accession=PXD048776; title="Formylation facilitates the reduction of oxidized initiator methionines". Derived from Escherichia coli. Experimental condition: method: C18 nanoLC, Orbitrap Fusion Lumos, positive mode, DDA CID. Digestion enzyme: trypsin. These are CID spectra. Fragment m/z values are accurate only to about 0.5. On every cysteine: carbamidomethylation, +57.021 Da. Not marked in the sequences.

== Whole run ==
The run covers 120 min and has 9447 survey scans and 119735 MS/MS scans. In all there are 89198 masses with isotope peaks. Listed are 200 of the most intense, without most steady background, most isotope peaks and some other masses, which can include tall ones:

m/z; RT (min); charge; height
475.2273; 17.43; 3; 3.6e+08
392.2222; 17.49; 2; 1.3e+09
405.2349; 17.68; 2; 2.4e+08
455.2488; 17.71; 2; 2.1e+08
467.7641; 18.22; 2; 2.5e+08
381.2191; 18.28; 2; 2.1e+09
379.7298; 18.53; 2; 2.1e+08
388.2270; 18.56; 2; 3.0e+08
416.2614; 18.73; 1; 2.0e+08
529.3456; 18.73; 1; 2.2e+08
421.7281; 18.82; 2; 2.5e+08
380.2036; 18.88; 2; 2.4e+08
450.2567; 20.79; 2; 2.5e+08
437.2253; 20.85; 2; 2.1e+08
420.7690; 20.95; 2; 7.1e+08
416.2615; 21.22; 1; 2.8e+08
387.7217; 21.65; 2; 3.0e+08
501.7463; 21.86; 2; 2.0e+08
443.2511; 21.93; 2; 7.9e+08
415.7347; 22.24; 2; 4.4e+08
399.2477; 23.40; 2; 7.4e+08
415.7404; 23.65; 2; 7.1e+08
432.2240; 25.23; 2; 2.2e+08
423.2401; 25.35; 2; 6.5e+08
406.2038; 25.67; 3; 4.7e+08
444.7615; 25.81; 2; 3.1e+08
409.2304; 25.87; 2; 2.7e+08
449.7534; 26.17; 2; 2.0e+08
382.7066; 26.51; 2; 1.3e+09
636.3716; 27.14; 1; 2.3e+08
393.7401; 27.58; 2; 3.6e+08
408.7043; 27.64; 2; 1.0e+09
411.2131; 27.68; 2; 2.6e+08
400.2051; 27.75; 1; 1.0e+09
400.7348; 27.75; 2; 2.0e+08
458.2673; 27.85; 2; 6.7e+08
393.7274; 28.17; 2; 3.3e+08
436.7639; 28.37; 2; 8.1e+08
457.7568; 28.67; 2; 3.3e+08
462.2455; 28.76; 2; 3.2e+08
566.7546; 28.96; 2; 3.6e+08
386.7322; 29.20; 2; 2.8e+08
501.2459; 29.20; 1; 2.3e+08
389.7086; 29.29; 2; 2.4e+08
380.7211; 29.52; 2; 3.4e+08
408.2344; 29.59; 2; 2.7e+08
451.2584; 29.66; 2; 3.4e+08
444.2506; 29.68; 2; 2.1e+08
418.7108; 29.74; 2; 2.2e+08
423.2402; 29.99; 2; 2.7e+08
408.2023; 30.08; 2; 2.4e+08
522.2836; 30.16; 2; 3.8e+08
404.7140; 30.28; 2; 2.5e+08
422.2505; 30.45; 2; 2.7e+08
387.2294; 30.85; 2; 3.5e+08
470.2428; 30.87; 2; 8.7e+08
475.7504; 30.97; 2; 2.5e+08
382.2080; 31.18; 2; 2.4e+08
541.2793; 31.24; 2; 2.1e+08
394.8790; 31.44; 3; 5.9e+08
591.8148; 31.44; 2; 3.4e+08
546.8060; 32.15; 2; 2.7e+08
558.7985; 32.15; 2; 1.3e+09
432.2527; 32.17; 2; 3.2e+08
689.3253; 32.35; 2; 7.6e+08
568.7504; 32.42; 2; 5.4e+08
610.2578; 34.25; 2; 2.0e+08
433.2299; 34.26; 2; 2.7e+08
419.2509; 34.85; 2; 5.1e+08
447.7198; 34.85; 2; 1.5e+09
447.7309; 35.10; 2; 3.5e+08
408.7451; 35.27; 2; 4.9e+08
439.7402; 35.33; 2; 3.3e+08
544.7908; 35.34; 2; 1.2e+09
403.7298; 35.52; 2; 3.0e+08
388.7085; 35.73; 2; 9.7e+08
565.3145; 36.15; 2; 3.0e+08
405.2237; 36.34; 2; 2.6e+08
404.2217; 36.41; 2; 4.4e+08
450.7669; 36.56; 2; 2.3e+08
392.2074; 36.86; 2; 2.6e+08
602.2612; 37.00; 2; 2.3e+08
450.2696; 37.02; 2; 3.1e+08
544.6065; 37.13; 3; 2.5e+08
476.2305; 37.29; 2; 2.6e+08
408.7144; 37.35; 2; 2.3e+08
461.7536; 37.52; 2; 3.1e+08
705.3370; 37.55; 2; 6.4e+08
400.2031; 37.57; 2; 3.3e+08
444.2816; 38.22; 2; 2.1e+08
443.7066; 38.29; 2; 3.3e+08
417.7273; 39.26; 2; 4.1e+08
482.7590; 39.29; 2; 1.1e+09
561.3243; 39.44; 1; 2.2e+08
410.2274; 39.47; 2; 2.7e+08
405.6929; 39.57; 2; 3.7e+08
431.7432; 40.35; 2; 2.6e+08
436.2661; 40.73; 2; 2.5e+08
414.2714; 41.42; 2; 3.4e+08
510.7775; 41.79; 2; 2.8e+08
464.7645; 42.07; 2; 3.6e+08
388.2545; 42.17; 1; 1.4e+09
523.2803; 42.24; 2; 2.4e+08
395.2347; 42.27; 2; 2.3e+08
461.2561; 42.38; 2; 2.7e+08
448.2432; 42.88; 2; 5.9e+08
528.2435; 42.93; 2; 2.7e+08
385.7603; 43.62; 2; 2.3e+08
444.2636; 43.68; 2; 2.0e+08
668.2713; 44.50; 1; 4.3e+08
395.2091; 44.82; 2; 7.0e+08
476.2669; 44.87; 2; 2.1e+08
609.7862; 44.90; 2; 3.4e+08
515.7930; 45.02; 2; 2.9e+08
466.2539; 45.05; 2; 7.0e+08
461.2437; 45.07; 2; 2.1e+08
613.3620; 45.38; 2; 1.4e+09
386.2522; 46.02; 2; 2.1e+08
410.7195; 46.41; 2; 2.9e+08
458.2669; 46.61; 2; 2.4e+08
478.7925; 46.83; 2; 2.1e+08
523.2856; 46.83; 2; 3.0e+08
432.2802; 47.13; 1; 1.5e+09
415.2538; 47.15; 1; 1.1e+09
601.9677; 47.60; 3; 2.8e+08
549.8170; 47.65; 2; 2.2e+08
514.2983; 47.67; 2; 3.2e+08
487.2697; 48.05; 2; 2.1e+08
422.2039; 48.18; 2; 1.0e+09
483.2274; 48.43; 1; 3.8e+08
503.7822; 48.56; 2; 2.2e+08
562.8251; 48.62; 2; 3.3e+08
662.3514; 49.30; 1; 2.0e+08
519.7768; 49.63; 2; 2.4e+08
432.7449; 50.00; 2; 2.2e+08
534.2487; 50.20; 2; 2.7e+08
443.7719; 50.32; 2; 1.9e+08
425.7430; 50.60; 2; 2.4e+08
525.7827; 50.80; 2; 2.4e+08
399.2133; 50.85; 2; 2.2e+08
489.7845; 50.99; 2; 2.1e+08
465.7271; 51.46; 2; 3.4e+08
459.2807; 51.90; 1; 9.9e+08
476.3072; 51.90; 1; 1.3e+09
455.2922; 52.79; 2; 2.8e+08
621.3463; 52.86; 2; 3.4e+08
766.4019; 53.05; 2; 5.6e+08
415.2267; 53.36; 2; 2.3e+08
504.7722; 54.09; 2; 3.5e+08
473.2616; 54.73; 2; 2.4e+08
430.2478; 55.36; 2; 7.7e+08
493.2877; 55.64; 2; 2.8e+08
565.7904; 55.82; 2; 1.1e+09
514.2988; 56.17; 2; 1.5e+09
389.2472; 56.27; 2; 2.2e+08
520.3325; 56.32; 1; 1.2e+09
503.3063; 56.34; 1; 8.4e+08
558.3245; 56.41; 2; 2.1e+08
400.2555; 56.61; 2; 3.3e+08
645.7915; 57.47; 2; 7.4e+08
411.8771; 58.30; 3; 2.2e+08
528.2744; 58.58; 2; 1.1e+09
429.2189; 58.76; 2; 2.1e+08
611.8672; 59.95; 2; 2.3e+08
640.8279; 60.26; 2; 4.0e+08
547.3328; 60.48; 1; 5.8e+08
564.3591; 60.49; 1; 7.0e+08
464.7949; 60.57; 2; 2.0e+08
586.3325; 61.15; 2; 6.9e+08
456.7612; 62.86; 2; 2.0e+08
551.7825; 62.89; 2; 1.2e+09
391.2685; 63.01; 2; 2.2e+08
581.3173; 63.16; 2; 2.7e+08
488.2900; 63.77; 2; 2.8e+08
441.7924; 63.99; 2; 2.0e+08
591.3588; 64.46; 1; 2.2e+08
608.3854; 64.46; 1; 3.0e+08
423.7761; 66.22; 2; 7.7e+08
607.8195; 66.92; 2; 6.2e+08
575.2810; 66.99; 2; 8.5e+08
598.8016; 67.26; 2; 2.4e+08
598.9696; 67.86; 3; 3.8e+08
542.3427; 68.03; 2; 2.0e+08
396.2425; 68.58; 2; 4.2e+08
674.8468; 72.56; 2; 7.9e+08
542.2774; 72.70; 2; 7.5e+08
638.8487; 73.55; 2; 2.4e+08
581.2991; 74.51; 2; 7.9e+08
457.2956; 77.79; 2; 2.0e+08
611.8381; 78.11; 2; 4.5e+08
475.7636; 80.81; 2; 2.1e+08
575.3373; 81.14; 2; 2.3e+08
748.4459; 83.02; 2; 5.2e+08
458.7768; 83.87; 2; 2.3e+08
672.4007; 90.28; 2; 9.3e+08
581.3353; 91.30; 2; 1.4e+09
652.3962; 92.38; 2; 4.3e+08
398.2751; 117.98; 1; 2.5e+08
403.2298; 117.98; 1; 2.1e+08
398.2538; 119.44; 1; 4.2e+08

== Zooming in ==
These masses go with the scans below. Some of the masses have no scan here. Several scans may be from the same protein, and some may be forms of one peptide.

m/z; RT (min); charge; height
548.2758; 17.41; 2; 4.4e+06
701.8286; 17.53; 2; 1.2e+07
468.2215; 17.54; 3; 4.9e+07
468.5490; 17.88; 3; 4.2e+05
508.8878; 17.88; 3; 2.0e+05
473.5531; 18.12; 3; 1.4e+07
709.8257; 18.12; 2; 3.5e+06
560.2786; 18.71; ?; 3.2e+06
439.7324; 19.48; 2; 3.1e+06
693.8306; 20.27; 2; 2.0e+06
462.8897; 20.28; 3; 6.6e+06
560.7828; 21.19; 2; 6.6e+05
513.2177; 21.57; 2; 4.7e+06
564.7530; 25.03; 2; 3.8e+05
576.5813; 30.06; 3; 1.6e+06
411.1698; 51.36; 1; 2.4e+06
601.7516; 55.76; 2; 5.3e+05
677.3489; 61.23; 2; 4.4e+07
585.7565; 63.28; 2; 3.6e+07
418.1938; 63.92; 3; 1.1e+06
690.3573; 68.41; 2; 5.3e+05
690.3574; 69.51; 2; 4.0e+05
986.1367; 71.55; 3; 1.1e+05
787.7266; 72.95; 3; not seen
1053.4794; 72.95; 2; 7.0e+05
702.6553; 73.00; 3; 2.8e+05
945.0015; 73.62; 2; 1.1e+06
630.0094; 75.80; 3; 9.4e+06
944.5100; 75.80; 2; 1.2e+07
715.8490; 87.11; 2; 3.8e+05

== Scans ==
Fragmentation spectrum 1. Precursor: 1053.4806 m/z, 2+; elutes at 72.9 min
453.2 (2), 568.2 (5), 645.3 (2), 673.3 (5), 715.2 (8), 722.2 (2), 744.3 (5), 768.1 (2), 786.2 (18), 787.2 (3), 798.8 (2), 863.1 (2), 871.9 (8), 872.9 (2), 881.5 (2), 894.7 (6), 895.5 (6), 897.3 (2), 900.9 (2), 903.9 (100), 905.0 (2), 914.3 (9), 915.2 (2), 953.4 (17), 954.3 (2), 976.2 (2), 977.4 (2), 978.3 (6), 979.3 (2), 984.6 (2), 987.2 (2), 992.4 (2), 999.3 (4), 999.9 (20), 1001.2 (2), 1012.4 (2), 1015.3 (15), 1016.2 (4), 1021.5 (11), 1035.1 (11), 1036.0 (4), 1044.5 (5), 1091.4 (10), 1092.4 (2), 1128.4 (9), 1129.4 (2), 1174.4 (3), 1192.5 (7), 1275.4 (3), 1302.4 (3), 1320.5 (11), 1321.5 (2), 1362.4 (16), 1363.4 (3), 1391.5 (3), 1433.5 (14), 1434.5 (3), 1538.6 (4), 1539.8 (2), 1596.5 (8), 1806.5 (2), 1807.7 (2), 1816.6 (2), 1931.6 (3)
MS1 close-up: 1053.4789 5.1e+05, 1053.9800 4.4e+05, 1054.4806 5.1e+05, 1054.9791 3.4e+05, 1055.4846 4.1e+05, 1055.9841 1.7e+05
Likeliest peptide: AEVPLYASM[+15.9949]LTQAM[+15.9949]DYDR [0.99]
Peak identities:
453.2 y3
568.2 y4
645.3 a6
673.3 b6
715.2 y5
744.3 b7
786.2 y6
787.2 y6 isotope
798.8 y13++
894.7 y15-H2O++
897.3 y7-NH3
903.9 y15++
914.3 y7
915.2 y7 isotope
953.4 y16++
978.3 b9
979.3 b9 isotope
1015.3 y8
1016.2 y8 isotope
1044.5 precursor-H2O++
1091.4 b10
1092.4 b10 isotope
1128.4 y9
1129.4 y9 isotope
1174.4 b11-H2O
1192.5 b11
1275.4 y10
1302.4 b12-H2O
1320.5 b12
1321.5 b12 isotope
1362.4 y11
1363.4 y11 isotope
1391.5 b13
1433.5 y12
1434.5 y12 isotope
1538.6 b14
1596.5 y13
1816.6 b16
1931.6 b17

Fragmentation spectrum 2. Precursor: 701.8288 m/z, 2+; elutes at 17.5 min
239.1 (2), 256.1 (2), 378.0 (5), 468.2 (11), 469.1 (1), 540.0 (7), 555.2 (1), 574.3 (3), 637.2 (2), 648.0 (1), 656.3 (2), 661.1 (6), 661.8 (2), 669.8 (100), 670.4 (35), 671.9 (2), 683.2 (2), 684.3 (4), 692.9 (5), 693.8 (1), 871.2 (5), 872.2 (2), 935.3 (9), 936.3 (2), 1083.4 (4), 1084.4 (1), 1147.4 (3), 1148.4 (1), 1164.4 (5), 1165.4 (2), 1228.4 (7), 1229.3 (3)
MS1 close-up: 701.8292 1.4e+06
Likeliest peptide: VRPDM[+15.9949]AQNNADR [0.90]
Peak identities:
239.1 b2-NH3
256.1 b2
468.2 b4
469.1 b4 isotope
574.3 y10++
692.9 precursor-H2O++
935.3 y8
936.3 y8 isotope
1147.4 y10
1148.4 y10 isotope
1228.4 b11
1229.3 b11 isotope

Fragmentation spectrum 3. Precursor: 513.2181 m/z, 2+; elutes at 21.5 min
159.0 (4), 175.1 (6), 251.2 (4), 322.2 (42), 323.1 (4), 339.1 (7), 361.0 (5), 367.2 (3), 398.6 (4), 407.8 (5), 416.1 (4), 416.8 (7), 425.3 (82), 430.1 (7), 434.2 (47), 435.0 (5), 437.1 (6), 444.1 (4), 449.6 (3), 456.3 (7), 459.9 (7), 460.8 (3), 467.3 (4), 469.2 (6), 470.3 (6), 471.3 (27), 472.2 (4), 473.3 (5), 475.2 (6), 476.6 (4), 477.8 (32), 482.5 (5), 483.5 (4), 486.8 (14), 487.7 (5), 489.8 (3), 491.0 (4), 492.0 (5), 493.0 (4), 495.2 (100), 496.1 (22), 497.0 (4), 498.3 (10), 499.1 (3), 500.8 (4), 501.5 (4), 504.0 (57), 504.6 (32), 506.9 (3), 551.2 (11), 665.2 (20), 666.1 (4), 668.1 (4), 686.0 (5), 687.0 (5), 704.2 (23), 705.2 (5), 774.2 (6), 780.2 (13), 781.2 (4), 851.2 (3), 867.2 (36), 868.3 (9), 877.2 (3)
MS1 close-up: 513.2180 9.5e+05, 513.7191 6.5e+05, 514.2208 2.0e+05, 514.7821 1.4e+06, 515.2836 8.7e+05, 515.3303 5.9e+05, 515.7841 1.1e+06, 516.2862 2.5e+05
Likeliest peptide: ASSDNNDFR [0.99]
Peak identities:
159.0 b2
175.1 y1
322.2 y2
361.0 b4
425.3 y7-H2O++
434.2 y7++
437.1 y3
475.2 b5
477.8 y8++
504.0 precursor-H2O++
551.2 y4
665.2 y5
666.1 y5 isotope
704.2 b7
705.2 b7 isotope
780.2 y6
781.2 y6 isotope
851.2 b8
867.2 y7
868.3 y7 isotope

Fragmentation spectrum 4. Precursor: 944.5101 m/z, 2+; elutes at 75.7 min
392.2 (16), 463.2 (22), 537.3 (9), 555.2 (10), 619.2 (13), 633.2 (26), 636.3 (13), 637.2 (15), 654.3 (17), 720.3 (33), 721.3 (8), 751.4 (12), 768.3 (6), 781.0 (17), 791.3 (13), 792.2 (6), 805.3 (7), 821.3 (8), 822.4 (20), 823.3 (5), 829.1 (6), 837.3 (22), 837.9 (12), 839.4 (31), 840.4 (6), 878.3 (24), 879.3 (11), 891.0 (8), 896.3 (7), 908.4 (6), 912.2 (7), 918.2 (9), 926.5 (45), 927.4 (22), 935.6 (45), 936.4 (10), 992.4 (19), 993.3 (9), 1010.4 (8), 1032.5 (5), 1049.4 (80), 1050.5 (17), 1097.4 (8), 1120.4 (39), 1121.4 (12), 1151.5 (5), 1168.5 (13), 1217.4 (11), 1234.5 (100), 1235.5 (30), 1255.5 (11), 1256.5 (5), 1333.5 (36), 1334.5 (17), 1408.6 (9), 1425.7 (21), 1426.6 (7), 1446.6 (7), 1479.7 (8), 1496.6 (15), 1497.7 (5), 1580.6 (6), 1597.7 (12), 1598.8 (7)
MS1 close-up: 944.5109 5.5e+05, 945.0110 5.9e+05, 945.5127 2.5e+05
Likeliest peptide: TILNLVNAGNSASGLATSGK [0.99]
Peak identities:
392.2 y4
463.2 y5
537.3 b5-H2O
555.2 b5
633.2 y7
636.3 b6-H2O
637.2 b6-NH3
654.3 b6
720.3 y8
721.3 y8 isotope
751.4 b7-NH3
768.3 b7
781.0 y17++
791.3 y9
792.2 y9 isotope
821.3 b8-H2O
822.4 b8-NH3
823.3 b8-NH3 isotope
837.3 y18++
839.4 b8
840.4 b8 isotope
878.3 y10
896.3 b9
935.6 precursor-H2O++
992.4 y11
993.3 y11 isotope
1010.4 b10
1032.5 y12-NH3
1049.4 y12
1050.5 y12 isotope
1097.4 b11
1120.4 y13
1121.4 y13 isotope
1151.5 b12-NH3
1168.5 b12
1217.4 y14-NH3
1234.5 y14
1235.5 y14 isotope
1255.5 b13
1256.5 b13 isotope
1333.5 y15
1334.5 y15 isotope
1408.6 b15-NH3
1425.7 b15
1426.6 b15 isotope
1446.6 y16
1479.7 b16-NH3
1496.6 b16
1497.7 b16 isotope
1580.6 b17-NH3
1597.7 b17
1598.8 b17 isotope

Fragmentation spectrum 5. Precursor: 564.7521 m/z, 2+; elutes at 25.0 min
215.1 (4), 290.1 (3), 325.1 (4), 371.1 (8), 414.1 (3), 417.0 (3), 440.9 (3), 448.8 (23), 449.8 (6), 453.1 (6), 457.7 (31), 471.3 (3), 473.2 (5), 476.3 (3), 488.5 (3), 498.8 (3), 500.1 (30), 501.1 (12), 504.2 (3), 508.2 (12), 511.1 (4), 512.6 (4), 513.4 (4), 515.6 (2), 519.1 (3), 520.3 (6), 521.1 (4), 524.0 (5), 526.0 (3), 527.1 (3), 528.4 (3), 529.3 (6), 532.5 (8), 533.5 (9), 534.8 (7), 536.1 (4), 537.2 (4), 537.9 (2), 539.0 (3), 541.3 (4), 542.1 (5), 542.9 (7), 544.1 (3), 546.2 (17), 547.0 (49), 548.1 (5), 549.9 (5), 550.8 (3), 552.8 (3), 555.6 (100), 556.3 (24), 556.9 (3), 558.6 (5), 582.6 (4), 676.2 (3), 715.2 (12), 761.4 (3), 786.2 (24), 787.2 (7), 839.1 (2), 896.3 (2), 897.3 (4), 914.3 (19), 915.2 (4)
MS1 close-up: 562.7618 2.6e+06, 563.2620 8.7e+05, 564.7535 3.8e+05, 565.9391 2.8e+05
Against scan 1, this peptide measures about 977.46 Da lighter. Recurring here: scan 1's y3, y5, y6 and y7. Moved by the same mass: scan 1's b11 to 215.1 (b2 here), b13 to 414.1 (b4 here), b16 to 839.1 (b7 here).
Likeliest peptide: LTQAM[+15.9949]DYDR [0.99]
Peak identities:
215.1 b2
290.1 y2
325.1 b3-H2O
414.1 b4
448.8 y7-H2O++
453.1 y3
457.7 y7++
508.2 y8++
555.6 precursor-H2O++
676.2 b6
715.2 y5
786.2 y6
787.2 y6 isotope
839.1 b7
896.3 y7-H2O
897.3 y7-NH3
914.3 y7
915.2 y7 isotope

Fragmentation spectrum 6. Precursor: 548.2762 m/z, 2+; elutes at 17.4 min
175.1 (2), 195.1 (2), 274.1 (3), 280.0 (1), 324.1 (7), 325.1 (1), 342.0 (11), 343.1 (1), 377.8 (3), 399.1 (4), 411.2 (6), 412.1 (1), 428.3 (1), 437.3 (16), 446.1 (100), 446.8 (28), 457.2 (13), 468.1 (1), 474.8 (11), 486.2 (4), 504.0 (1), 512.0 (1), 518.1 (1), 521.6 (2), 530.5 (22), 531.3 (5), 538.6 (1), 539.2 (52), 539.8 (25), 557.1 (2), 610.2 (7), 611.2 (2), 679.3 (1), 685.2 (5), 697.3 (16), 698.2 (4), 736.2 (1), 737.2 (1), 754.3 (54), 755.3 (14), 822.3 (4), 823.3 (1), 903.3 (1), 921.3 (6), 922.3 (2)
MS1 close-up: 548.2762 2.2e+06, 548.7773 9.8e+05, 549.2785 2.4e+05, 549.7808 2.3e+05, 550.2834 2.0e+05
Likeliest peptide: FGHGSAQHVR [0.99]
Peak identities:
175.1 y1
274.1 y2
324.1 b3-H2O
342.0 b3
377.8 y7++
399.1 b4
411.2 y3
412.1 y3 isotope
437.3 y8-H2O++
446.1 y8++
474.8 y9++
486.2 b5
557.1 b6
610.2 y5
611.2 y5 isotope
685.2 b7
697.3 y6
698.2 y6 isotope
754.3 y7
755.3 y7 isotope
822.3 b8
823.3 b8 isotope
921.3 b9
922.3 b9 isotope

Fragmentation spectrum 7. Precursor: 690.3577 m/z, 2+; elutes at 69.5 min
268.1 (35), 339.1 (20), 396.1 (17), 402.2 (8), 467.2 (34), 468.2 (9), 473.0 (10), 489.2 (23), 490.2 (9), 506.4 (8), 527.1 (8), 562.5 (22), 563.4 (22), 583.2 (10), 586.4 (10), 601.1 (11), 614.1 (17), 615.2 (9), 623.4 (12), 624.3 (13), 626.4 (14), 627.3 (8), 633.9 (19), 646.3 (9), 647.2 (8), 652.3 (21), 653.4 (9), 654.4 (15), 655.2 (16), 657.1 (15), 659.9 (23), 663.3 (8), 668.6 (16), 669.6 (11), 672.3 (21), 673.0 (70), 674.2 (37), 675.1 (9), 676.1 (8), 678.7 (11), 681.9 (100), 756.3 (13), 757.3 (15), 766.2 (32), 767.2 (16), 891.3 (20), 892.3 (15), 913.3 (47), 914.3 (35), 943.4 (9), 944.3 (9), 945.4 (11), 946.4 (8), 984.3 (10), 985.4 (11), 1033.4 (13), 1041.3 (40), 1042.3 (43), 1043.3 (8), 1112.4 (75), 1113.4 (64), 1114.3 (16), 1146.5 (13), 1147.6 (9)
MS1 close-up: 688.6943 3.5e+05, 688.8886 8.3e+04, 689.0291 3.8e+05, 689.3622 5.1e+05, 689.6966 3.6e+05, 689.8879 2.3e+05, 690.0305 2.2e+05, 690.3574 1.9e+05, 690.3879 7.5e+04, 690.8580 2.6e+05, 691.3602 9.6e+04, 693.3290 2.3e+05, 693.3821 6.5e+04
Likeliest peptide: [+26.0157]-LQAGAFNYSLNR [0.85]
Peak identities:
268.1 b2
339.1 b3
396.1 b4
402.2 y3
467.2 b5
468.2 b5 isotope
489.2 y4
490.2 y4 isotope
614.1 b6
652.3 y5
653.4 y5 isotope
766.2 y6
767.2 y6 isotope
891.3 b8
913.3 y7
914.3 y7 isotope
984.3 y8
1041.3 y9
1112.4 y10
1113.4 y10 isotope

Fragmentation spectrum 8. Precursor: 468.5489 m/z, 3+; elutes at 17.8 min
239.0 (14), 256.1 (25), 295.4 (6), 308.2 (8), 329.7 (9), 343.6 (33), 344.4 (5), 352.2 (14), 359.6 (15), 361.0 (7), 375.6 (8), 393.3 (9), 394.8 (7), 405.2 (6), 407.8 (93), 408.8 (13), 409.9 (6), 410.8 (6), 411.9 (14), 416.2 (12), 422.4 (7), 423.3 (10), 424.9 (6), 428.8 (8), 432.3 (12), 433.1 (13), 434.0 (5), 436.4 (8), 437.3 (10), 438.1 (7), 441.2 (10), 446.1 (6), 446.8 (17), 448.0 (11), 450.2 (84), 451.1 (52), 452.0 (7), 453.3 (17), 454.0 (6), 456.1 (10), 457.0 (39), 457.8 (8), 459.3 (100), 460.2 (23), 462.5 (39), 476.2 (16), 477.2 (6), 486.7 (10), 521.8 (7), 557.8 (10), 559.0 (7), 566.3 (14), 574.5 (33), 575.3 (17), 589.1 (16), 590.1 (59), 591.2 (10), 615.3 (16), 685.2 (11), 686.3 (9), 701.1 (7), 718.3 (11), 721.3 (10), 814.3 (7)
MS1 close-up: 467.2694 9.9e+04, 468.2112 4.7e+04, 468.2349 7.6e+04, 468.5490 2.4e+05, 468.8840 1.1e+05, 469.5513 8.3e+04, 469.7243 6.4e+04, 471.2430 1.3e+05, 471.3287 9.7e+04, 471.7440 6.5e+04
Likeliest peptide: VRPDM[+15.9949]AQNN[+0.9840]ADR [0.80]; alternatively VRPDM[+15.9949]AQN[+0.9840]NADR [0.10]
Peak identities, taking the likeliest candidate:
239.0 b2-NH3 or y4++
256.1 b2
308.2 b5++
343.6 b6++
359.6 y6++
361.0 y3
407.8 b7++
450.2 b4-H2O
462.5 precursor-H2O+++
476.2 y4
477.2 y4 isotope
557.8 b10++
574.5 y10++
590.1 y5
591.2 y5 isotope
615.3 b5 or b11++
718.3 y6
814.3 b7

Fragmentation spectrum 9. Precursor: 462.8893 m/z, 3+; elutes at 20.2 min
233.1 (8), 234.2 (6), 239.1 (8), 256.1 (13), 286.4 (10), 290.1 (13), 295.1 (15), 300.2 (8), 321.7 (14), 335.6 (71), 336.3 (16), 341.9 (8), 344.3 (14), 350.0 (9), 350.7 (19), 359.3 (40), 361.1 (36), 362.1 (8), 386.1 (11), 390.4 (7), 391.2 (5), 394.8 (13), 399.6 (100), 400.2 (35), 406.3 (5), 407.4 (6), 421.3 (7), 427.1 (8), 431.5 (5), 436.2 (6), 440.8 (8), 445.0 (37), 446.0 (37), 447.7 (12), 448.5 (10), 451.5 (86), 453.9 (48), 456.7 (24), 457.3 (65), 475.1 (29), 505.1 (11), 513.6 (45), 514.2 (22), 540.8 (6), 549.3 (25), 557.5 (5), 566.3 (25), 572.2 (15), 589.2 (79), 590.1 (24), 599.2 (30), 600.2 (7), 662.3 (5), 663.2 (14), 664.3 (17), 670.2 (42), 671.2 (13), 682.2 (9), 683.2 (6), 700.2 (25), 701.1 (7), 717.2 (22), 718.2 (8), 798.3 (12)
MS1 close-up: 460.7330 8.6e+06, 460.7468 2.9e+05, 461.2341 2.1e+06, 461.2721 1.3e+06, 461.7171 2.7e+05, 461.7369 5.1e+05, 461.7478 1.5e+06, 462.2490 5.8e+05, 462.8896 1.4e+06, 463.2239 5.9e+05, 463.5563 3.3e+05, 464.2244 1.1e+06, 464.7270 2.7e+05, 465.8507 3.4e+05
Likeliest peptide: VRPDMAQNNADR [0.99]
Peak identities:
239.1 b2-NH3
256.1 b2
290.1 y2
295.1 y5++
300.2 b5++
335.6 b6++
359.3 y6++
361.1 y3
362.1 y3 isotope
394.8 y7++
399.6 b7++
447.7 b8-H2O++
456.7 b8++
475.1 y4
513.6 b9++
549.3 b10++
566.3 y10++
572.2 y5-NH3
589.2 y5
590.1 y5 isotope
599.2 b5
600.2 b5 isotope
670.2 b6
671.2 b6 isotope
717.2 y6
718.2 y6 isotope
798.3 b7

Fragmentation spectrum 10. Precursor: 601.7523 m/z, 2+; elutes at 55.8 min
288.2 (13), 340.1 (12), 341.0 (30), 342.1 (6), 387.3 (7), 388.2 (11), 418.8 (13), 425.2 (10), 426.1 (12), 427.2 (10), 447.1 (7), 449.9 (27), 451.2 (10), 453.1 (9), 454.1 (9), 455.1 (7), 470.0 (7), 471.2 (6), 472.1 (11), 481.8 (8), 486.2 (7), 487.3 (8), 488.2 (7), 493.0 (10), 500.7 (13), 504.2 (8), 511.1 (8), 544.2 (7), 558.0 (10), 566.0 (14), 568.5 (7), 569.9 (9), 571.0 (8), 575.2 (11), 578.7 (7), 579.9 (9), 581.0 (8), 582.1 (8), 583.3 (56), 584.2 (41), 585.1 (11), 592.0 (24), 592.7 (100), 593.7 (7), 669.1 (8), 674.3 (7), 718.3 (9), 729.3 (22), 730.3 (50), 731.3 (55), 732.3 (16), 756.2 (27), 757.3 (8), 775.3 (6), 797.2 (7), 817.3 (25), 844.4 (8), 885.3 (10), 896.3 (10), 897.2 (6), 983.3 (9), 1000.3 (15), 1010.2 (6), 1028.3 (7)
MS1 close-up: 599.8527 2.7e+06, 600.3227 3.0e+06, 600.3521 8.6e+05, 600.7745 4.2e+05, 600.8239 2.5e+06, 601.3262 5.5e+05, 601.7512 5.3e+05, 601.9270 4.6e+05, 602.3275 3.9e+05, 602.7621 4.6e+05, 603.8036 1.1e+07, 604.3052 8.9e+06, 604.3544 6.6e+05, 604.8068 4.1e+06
Likeliest peptide: DSDESW[+31.9898]YLR [0.90]
Peak identities:
288.2 y2
447.1 b4
451.2 y3
500.7 y7++
544.2 y8++
592.7 precursor-H2O++
669.1 y4
756.2 y5
757.3 y5 isotope
885.3 y6
983.3 y7-NH3
1000.3 y7
1010.2 b8-H2O
1028.3 b8

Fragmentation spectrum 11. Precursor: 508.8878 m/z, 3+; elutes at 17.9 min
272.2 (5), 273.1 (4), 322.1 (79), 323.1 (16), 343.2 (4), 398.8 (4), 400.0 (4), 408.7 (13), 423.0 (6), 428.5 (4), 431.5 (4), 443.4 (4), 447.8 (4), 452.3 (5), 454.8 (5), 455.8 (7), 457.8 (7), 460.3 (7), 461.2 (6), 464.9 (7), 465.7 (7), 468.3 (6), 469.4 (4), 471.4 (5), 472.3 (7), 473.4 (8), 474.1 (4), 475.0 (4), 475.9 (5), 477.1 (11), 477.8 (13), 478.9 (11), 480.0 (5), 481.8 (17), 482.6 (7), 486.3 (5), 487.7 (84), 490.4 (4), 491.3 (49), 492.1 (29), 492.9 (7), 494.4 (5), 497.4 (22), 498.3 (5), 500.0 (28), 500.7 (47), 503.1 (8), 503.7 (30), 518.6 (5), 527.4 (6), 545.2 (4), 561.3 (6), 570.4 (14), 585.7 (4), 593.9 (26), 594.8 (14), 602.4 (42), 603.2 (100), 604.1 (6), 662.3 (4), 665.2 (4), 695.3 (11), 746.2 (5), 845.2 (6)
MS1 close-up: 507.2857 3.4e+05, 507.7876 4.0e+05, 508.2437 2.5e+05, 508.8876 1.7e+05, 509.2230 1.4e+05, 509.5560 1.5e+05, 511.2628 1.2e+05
Relative to scan 3, this peptide measures about 499.22 Da heavier. Shared peaks include scan 3's y2, y5 and y8++.
Likeliest peptide: HSM[+15.9949]KASSDNNDFR [0.80]
Peak identities:
322.1 y2
477.8 y8++
487.7 b9++
500.0 b4
602.4 b11++
665.2 y5

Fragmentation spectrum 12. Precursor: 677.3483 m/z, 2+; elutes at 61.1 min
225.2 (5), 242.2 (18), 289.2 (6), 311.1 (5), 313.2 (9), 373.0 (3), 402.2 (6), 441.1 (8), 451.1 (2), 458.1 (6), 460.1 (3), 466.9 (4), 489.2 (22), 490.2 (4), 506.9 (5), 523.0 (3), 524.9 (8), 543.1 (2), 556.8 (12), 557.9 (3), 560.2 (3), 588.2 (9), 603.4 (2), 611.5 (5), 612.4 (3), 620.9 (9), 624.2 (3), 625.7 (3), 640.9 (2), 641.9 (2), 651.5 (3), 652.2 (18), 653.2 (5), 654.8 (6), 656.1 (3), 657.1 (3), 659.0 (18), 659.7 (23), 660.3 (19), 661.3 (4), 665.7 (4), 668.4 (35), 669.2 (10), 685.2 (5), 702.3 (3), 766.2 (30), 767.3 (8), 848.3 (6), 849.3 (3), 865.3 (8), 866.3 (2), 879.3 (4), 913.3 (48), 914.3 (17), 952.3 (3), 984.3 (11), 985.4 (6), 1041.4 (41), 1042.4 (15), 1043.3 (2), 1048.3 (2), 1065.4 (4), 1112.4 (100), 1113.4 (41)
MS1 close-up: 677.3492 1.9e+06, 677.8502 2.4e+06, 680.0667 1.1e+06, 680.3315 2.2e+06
Relative to scan 7, this peptide measures about 26.02 Da lighter. Shared peaks include that scan's y3, y4, y5, y6, y7, y8, y9 and y10. Moved by the same mass: that scan's b2 to 242.2, b3 to 313.2, b5 to 441.1, b6 to 588.2, b8 to 865.3.
Likeliest peptide: LQAGAFNYSLNR [0.99]
Peak identities:
225.2 b2-NH3
242.2 b2
289.2 y2
313.2 b3
402.2 y3
441.1 b5
489.2 y4
490.2 y4 isotope
556.8 y10++
560.2 a6
588.2 b6
620.9 y11++
652.2 y5
653.2 y5 isotope
668.4 precursor-H2O++
685.2 b7-NH3
702.3 b7
766.2 y6
767.3 y6 isotope
848.3 b8-NH3
849.3 b8-NH3 isotope
865.3 b8
866.3 b8 isotope
913.3 y7
914.3 y7 isotope
952.3 b9
984.3 y8
985.4 y8 isotope
1041.4 y9
1042.4 y9 isotope
1048.3 b10-NH3
1065.4 b10
1112.4 y10
1113.4 y10 isotope

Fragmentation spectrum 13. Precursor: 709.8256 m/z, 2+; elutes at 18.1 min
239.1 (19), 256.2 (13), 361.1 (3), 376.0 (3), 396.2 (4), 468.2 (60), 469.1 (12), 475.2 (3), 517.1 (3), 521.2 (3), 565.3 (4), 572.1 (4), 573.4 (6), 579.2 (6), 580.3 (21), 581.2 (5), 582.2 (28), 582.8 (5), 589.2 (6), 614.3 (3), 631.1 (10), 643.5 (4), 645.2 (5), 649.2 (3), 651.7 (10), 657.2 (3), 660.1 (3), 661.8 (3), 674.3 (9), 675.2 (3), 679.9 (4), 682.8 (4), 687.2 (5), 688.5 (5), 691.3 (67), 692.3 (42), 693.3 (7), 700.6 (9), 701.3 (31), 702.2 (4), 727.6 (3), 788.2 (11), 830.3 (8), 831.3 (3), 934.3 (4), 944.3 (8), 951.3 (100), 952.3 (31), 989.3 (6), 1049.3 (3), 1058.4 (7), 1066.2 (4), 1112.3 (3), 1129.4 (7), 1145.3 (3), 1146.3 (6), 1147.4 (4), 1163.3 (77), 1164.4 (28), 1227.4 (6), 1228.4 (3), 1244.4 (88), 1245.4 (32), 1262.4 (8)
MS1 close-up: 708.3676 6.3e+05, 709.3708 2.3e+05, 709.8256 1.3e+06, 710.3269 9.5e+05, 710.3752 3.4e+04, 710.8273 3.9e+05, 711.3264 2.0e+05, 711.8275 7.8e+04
Relative to scan 9, the neutral mass is about 31.99 Da heavier. The peaks in common include scan 9's b2, y3, y4 and y5. Moved by the same mass, divided by the ion's charge: scan 9's b5 to 631.1, b6 to 702.2, b7 to 830.3, y10++ to 582.2.
Likeliest peptide: VRPDM[+31.9898]AQNNADR [0.90]
Peak identities:
239.1 b2-NH3
256.2 b2
361.1 y3
468.2 b4
469.1 b4 isotope
475.2 y4
572.1 y5-NH3
582.2 y10++
589.2 y5
631.1 b5
651.7 y11-H2O++ or y11-NH3++
660.1 y11++
674.3 a6
700.6 precursor-H2O++
702.2 b6
788.2 y7
830.3 b7
831.3 b7 isotope
934.3 y8-NH3
944.3 b8
951.3 y8
952.3 y8 isotope
1049.3 y9-NH3
1058.4 b9
1066.2 y9
1112.3 b10-NH3
1129.4 b10
1145.3 y10-H2O
1146.3 y10-NH3
1147.4 y10-NH3 isotope
1163.3 y10
1164.4 y10 isotope
1227.4 b11-NH3
1228.4 b11-NH3 isotope
1244.4 b11
1245.4 b11 isotope

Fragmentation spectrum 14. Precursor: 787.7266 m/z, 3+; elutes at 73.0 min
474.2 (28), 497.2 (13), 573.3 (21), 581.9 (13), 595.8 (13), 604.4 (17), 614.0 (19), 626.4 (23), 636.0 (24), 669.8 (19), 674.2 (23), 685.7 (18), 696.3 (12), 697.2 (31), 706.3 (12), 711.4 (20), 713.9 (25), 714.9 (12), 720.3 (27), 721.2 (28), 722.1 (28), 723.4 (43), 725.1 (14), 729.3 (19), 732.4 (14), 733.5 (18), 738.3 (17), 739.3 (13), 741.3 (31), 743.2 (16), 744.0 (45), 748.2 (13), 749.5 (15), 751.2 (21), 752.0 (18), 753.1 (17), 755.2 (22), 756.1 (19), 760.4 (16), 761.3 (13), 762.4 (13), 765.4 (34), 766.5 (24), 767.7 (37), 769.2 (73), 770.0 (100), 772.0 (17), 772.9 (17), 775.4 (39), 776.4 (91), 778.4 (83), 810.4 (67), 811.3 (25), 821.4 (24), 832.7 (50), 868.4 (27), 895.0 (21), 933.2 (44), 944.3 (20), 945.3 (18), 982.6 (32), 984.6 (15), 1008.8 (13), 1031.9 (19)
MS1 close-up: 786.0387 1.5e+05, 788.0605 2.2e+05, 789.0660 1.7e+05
Likeliest peptide: GIQVVEAIN[+0.9840]GATTEEGAFVQGNR [0.75]
Peak identities:
474.2 y4
497.2 b5
573.3 y5
604.4 y11++
626.4 b6
697.2 b7
720.3 y6
776.4 y15++
810.4 b8
811.3 b8 isotope
821.4 b17++
832.7 y16++
868.4 y17++
895.0 b18++
933.2 y18++
982.6 y19++
1008.8 b20++
1031.9 y20++

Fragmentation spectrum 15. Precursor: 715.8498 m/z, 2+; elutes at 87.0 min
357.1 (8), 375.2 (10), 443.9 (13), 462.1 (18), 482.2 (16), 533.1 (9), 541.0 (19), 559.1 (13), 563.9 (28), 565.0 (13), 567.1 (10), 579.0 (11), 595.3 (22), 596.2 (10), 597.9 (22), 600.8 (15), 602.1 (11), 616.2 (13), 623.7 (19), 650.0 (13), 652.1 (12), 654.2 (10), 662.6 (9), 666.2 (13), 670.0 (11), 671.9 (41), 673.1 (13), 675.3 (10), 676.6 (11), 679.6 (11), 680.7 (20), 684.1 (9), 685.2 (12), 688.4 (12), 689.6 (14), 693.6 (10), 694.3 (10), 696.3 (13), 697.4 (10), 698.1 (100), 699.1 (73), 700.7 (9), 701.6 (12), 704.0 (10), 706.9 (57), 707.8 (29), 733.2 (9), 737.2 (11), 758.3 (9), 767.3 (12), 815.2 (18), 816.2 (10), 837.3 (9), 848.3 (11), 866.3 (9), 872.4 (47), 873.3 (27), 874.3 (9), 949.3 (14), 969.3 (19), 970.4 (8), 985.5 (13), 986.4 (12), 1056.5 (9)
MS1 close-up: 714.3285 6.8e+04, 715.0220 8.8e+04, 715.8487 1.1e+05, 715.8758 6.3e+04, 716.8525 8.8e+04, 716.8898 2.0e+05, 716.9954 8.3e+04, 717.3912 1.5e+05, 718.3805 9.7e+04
Likeliest peptide: DDAGSLGGYLNLVH [0.99]
Peak identities:
482.2 y4
541.0 b6-H2O
559.1 b6
595.3 y5
596.2 y5 isotope
600.8 y12++
616.2 b7
673.1 b8
706.9 precursor-H2O++
758.3 y6
872.4 y8
873.3 y8 isotope
949.3 b10
985.5 y9

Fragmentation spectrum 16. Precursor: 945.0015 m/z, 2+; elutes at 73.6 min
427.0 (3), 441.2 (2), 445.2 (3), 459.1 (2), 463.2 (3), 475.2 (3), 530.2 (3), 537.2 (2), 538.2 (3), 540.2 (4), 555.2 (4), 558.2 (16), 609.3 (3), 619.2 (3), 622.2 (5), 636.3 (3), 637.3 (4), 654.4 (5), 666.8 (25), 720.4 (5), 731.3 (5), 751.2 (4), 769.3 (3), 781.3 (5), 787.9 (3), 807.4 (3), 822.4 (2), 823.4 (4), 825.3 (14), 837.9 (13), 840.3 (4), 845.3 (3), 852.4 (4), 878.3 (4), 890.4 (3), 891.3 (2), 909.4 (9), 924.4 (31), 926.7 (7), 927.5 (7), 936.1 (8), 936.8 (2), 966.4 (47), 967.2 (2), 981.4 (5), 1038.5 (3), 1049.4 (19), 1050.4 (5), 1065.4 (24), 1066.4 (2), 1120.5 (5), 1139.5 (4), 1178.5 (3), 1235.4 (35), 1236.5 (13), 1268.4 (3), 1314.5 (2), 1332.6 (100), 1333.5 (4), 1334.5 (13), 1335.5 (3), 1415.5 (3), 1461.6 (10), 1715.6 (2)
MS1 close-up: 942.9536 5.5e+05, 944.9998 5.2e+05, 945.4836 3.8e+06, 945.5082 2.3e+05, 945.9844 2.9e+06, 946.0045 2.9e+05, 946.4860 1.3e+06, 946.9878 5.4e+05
Relative to scan 4, this peptide measures about 0.98 Da heavier. Recurring here: that scan's b5, b6, y5, y8, y10, y12, y13 and y17++.
Likeliest peptide: TILNLVN[+0.9840]AGNSASGLATSGK [0.90]
Peak identities:
445.2 y5-H2O
463.2 y5
537.2 b5-H2O
538.2 b5-NH3
555.2 b5
558.2 y6-H2O
636.3 b6-H2O
637.3 b6-NH3
654.4 b6
720.4 y8
751.2 b7-H2O
769.3 b7
781.3 y17++
822.4 b8-H2O
823.4 b8-NH3
837.9 y18++
840.3 b8
878.3 y10
936.1 precursor-H2O++
1049.4 y12
1050.4 y12 isotope
1120.5 y13
1235.4 y14
1236.5 y14 isotope
1334.5 y15
1335.5 y15 isotope

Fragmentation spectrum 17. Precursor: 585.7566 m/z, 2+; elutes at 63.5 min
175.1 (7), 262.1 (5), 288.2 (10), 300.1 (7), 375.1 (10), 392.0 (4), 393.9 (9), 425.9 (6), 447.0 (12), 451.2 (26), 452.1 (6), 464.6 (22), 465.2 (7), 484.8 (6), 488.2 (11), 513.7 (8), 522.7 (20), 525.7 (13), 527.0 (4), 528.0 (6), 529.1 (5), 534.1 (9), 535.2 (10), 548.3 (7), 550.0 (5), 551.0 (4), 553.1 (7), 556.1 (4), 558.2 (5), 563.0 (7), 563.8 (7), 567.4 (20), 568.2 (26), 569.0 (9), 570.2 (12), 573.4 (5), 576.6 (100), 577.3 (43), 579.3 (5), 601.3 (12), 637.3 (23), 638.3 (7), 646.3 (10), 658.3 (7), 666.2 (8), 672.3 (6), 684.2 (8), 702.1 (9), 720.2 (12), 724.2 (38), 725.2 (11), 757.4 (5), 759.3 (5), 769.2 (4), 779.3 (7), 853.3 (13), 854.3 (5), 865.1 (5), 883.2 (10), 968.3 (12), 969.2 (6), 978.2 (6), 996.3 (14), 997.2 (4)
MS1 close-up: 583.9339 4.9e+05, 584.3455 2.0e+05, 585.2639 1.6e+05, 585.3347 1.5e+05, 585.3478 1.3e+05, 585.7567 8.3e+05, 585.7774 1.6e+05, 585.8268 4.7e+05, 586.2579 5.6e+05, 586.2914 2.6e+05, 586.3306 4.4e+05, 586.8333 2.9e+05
Relative to scan 10, the neutral mass is about 31.99 Da lighter. Recurring here: scan 10's b4, y2 and y3. Shifted by that mass: scan 10's b8 to 996.3, y4 to 637.3, y5 to 724.2, y6 to 853.3, y7 to 968.3.
Likeliest peptide: DSDESWYLR [0.99]
Peak identities:
288.2 y2
300.1 b3-H2O
447.0 b4
451.2 y3
452.1 y3 isotope
484.8 y7++
534.1 b5
576.6 precursor-H2O++
637.3 y4
638.3 y4 isotope
702.1 b6-H2O
720.2 b6
724.2 y5
725.2 y5 isotope
853.3 y6
854.3 y6 isotope
883.2 b7
968.3 y7
969.2 y7 isotope
978.2 b8-H2O
996.3 b8
997.2 b8 isotope

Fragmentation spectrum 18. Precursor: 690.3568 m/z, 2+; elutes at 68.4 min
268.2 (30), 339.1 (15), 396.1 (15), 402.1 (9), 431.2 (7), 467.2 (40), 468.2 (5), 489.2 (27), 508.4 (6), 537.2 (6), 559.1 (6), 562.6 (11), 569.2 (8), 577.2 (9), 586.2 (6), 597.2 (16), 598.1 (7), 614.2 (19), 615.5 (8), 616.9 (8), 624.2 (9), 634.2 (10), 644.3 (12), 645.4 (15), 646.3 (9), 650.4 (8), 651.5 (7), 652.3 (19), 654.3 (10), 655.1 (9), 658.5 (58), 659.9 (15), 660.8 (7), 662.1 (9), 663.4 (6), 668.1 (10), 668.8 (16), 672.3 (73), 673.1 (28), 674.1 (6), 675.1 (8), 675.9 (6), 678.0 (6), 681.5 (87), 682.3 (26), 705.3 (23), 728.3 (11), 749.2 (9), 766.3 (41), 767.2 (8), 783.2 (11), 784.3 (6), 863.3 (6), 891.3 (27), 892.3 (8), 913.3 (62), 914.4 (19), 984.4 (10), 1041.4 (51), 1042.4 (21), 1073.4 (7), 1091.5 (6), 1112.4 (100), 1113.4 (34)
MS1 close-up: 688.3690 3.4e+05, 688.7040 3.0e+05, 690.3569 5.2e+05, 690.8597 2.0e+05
The same precursor as scan 7. The peaks in common include that scan's y3, y4, y5, y6, y7, y8, y9 and y10.
Likeliest peptide: [+26.0157]-LQAGAFNYSLNR [0.90]
Peak identities:
268.2 b2
339.1 b3
396.1 b4
402.1 y3
467.2 b5
468.2 b5 isotope
489.2 y4
586.2 a6
597.2 b6-NH3
598.1 b6-NH3 isotope
614.2 b6
634.2 y5-H2O
652.3 y5
681.5 precursor-H2O++
728.3 b7
749.2 y6-NH3
766.3 y6
767.2 y6 isotope
863.3 a8
891.3 b8
892.3 b8 isotope
913.3 y7
914.4 y7 isotope
984.4 y8
1041.4 y9
1042.4 y9 isotope
1073.4 b10-H2O
1091.5 b10
1112.4 y10
1113.4 y10 isotope

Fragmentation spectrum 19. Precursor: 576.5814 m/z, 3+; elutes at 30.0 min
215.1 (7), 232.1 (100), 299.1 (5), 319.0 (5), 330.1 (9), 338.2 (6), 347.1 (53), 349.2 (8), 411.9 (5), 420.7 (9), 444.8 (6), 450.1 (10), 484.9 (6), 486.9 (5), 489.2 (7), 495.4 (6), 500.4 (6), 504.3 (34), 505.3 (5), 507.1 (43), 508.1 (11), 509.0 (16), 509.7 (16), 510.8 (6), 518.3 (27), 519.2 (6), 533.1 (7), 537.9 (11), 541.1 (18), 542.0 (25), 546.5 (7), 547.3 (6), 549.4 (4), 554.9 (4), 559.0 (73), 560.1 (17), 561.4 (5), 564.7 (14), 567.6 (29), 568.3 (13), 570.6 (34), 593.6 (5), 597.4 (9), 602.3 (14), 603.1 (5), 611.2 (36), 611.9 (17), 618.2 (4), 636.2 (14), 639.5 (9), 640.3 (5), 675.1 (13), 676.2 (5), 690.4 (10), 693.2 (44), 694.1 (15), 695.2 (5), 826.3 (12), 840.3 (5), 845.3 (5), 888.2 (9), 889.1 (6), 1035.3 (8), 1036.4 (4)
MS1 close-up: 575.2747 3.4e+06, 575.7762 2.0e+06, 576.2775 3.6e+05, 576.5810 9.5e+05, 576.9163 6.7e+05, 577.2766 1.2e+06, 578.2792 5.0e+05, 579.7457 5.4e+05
Likeliest peptide: LGSHNDM[+31.9898]TFGEGTSSR [0.35]
Peak identities:
347.1 y7++
349.2 y3
420.7 y8++
444.8 b8++
450.1 y4
489.2 y5-H2O
507.1 y5
508.1 y5 isotope
509.0 b5 or b9-H2O++
518.3 b9++
570.6 precursor-H2O+++
602.3 b11-H2O++
611.2 b11++
618.2 y6-H2O
636.2 y6
639.5 b12++
675.1 y7-H2O
690.4 b13++
693.2 y7
694.1 y7 isotope
840.3 y8
888.2 b8
889.1 b8 isotope
1035.3 b9
1036.4 b9 isotope

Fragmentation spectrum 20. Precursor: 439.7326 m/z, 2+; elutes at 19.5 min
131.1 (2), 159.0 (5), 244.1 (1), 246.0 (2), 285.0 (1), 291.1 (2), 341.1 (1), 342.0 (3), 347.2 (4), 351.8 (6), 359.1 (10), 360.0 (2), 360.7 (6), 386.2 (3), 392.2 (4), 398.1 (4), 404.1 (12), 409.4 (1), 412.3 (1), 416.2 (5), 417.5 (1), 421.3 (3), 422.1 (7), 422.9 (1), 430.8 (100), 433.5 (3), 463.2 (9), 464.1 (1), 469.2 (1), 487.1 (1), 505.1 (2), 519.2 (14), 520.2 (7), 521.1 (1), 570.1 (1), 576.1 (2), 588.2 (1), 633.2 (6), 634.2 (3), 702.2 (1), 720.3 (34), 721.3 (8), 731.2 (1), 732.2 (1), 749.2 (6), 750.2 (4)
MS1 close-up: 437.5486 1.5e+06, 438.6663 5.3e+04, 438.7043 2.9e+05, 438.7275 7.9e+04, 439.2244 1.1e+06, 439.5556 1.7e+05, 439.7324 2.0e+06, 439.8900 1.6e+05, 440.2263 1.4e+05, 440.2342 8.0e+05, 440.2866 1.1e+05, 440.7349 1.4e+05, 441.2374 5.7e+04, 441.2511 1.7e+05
Compared with scan 4, the neutral mass is about 1009.55 Da lighter. The peaks in common include that scan's y4, y5, y7 and y8. Shifted by that mass: that scan's b12 to 159.0 (b2 here), b15 to 416.2 (b5 here).
Likeliest peptide: SASGLATSGK [0.99]
Peak identities:
131.1 a2
159.0 b2
291.1 y3
360.7 y8++
392.2 y4
398.1 b5-H2O
416.2 b5
430.8 precursor-H2O++
463.2 y5
464.1 y5 isotope
576.1 y6
633.2 y7
720.3 y8
721.3 y8 isotope

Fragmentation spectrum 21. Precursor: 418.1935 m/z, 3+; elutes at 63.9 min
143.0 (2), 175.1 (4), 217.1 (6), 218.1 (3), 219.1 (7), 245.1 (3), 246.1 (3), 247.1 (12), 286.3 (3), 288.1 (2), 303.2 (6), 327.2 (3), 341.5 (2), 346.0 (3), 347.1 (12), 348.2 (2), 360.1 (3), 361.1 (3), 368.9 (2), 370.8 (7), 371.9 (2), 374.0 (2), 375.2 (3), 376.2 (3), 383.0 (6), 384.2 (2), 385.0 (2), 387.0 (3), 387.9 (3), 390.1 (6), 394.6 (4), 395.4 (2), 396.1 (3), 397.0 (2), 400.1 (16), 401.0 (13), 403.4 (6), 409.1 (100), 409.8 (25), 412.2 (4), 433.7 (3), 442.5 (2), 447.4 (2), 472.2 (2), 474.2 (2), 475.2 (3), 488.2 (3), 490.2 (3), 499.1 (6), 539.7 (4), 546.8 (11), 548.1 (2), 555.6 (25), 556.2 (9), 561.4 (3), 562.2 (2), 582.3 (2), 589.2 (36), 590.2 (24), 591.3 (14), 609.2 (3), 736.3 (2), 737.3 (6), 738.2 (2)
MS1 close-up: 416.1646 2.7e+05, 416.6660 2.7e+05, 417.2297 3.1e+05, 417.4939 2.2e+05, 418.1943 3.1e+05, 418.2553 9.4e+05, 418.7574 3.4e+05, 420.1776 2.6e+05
Likeliest peptide: ASSDNNDFRAR [0.90]
Peak identities:
175.1 y1
475.2 b5
589.2 b6

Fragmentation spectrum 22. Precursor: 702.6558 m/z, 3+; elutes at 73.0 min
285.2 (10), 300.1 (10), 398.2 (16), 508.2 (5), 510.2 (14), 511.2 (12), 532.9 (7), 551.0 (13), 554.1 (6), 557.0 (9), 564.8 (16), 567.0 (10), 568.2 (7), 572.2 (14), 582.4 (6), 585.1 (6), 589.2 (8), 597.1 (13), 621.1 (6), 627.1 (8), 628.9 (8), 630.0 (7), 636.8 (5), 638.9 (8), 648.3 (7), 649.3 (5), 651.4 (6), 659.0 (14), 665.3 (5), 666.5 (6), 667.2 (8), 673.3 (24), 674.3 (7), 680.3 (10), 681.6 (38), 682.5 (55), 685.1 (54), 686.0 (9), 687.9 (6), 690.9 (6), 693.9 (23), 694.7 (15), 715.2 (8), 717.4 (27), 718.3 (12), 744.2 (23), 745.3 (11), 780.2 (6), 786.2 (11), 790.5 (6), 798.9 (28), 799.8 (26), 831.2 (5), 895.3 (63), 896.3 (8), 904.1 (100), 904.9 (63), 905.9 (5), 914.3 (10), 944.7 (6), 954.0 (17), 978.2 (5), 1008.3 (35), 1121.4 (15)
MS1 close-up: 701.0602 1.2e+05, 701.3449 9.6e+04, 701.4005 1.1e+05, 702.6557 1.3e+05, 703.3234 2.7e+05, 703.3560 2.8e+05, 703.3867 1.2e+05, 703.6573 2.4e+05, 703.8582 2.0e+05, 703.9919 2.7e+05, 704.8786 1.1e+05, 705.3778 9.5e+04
The same neutral mass as scan 1, at another charge and at about the same time. The peaks in common include scan 1's b6, b7, y5, y6, y7, y13++ and y15++.
Likeliest peptide: AEVPLYASM[+15.9949]LTQAM[+15.9949]DYDR [0.99]
Peak identities:
300.1 b3
508.2 y8++
510.2 b5
564.8 y9++
597.1 b11++
673.3 b6
674.3 b6 isotope
681.6 y11++
715.2 y5
717.4 y12++
744.2 b7
745.3 b7 isotope
786.2 y6
798.9 y13++
831.2 b8
904.1 y15++
914.3 y7

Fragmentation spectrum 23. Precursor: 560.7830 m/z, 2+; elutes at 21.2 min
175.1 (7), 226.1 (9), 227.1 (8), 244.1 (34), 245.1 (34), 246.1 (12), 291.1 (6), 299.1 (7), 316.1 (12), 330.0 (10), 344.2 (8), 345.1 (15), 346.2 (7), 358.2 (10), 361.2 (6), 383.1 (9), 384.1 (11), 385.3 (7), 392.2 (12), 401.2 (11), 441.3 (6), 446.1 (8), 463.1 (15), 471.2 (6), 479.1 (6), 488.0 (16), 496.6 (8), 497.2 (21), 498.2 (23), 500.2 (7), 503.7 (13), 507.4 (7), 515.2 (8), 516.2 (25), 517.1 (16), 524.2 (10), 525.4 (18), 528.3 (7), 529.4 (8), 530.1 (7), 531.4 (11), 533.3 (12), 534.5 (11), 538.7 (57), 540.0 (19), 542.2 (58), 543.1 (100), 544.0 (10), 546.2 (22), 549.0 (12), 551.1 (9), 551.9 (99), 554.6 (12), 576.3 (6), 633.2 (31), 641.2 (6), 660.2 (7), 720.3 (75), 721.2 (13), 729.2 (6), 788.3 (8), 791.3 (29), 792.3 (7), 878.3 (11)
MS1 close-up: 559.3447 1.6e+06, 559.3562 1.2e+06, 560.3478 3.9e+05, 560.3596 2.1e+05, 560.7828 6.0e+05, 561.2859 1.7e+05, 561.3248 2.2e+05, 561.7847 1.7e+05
Relative to scan 20, this peptide measures about 242.10 Da heavier. Recurring here: that scan's y3, y4, y5, y6, y7 and y8. Moved by the same mass: that scan's b2 to 401.2 (b5 here).
Likeliest peptide: AGNSASGLATSGK [0.99]
Peak identities:
291.1 y3
330.0 b4
383.1 b5-H2O
384.1 b5-NH3
392.2 y4
401.2 b5
446.1 y5-NH3
463.1 y5
471.2 b6-NH3
525.4 y12++
551.9 precursor-H2O++
576.3 y6
633.2 y7
641.2 b8-NH3
720.3 y8
721.2 y8 isotope
729.2 b9
791.3 y9
792.3 y9 isotope
878.3 y10

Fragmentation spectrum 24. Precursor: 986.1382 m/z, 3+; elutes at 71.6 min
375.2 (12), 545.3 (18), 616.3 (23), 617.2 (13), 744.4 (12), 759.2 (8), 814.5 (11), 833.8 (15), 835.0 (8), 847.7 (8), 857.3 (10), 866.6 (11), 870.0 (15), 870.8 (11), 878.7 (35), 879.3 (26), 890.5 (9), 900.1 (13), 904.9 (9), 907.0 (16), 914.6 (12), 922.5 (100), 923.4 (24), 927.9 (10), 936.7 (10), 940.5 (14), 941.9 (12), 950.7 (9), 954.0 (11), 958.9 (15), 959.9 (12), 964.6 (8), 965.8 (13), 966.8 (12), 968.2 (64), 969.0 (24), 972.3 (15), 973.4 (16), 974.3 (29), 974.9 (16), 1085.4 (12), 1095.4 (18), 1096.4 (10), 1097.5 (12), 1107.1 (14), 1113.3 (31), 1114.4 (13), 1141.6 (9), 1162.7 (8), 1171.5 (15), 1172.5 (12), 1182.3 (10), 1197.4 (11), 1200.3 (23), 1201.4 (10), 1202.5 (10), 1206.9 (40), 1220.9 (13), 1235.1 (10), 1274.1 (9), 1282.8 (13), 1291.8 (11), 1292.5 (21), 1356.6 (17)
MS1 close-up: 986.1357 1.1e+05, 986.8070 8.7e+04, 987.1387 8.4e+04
Likeliest peptide: VGTSTAGSGM[+15.9949]TFSPSQNGTSLDLQAGLEAR [0.90]
Peak identities:
545.3 y5
616.3 y6
744.4 y7
857.3 y8
878.7 y17++
922.5 y18++
972.3 y9
1085.4 y10
1095.4 b12-H2O
1096.4 b12-H2O isotope
1107.1 b23++
1113.3 b12
1114.4 b12 isotope
1172.5 y11
1197.4 b25-H2O++
1200.3 b13
1201.4 b13 isotope
1206.9 b25++
1220.9 y24++
1235.1 b26++

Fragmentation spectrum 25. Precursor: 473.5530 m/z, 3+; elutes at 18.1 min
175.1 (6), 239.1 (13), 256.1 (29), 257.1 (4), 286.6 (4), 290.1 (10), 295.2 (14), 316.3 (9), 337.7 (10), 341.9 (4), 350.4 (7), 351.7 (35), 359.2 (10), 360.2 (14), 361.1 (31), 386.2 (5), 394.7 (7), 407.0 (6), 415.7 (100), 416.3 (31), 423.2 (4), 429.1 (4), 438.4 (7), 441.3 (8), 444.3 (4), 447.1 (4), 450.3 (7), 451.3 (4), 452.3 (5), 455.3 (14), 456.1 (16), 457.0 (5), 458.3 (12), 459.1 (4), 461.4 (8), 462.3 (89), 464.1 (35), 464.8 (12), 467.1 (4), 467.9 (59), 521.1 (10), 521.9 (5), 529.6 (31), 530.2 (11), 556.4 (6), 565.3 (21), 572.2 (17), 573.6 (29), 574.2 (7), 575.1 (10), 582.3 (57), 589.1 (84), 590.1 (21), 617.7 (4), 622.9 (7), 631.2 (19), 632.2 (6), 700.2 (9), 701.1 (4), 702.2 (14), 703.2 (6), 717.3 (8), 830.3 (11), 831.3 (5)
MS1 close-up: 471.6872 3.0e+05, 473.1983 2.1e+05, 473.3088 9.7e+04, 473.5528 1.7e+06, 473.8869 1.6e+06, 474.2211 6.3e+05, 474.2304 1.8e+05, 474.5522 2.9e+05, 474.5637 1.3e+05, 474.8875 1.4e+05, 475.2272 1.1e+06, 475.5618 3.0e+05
Compared with scan 9, this peptide measures about 31.99 Da heavier. Recurring here: that scan's b2, y2, y3, y5, y5++, y6, y6++ and y7++. Moved by the same mass, divided by the ion's charge: that scan's b5 to 631.2, b5++ to 316.3, b6 to 702.2, b6++ to 351.7, b7 to 830.3.
Likeliest peptide: VRP[+15.9949]DM[+15.9949]AQNNADR [0.75]
Peak identities:
175.1 y1
239.1 b2-NH3
256.1 b2
290.1 y2
295.2 y5++
316.3 b5++
351.7 b6++
359.2 y6++
361.1 y3
394.7 y7++
415.7 b7++
529.6 b9++
565.3 b10++
572.2 y5-NH3
582.3 y10++
589.1 y5
590.1 y5 isotope
622.9 b11++
631.2 b5
632.2 b5 isotope
702.2 b6
703.2 b6 isotope
717.3 y6
830.3 b7
831.3 b7 isotope

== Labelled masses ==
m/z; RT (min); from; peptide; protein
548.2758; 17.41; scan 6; FGHGSAQHVR; flu
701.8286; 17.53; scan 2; VRPDM[+15.9949]AQNNADR; flu
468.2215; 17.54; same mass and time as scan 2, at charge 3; VRPDM[+15.9949]AQNNADR; flu
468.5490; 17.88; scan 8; VRPDM[+15.9949]AQNN[+0.9840]ADR (site uncertain); flu
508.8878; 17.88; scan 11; HSM[+15.9949]KASSDNNDFR (uncertain); flu, if the peptide is right
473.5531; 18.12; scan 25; VRP[+15.9949]DM[+15.9949]AQNNADR (uncertain); flu, if the peptide is right
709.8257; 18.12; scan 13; VRPDM[+31.9898]AQNNADR; flu
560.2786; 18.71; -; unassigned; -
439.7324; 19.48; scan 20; SASGLATSGK; flu
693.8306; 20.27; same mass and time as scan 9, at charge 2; VRPDMAQNNADR; flu
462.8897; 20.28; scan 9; VRPDMAQNNADR; flu
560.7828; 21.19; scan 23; AGNSASGLATSGK; flu
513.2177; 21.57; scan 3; ASSDNNDFR; flu
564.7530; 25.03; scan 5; LTQAM[+15.9949]DYDR; flu
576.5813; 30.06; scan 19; LGSHNDM[+31.9898]TFGEGTSSR (only a guess); flu, if the peptide is right
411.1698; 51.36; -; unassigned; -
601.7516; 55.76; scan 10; DSDESW[+31.9898]YLR; flu
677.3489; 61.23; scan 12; LQAGAFNYSLNR; flu
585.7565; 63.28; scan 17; DSDESWYLR; flu
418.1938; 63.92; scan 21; ASSDNNDFRAR; flu
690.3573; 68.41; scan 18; [+26.0157]-LQAGAFNYSLNR; flu
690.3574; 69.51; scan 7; [+26.0157]-LQAGAFNYSLNR; flu
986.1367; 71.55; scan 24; VGTSTAGSGM[+15.9949]TFSPSQNGTSLDLQAGLEAR; flu
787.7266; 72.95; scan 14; GIQVVEAIN[+0.9840]GATTEEGAFVQGNR (uncertain); flu, if the peptide is right
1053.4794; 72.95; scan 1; AEVPLYASM[+15.9949]LTQAM[+15.9949]DYDR; flu
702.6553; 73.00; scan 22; AEVPLYASM[+15.9949]LTQAM[+15.9949]DYDR; flu
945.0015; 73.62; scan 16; TILNLVN[+0.9840]AGNSASGLATSGK; flu
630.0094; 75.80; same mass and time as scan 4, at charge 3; TILNLVNAGNSASGLATSGK; flu
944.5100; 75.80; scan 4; TILNLVNAGNSASGLATSGK; flu
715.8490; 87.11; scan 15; DDAGSLGGYLNLVH; flu

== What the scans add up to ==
- Scans 1, 2, 3, 4, 5, 6, 7, 8, 9, 10, 12, 13, 15, 16, 17, 18, 20, 21, 22, 23 and 24: 13 peptides of Antigen 43 (flu, P39180). These scans cover residues 615-626, 638-657, 681-701, 708-725, 820-833, 853-863, 910-919 and 975-1004 of its 1039 residues. Scans 11, 14, 19 and 25 may belong here too.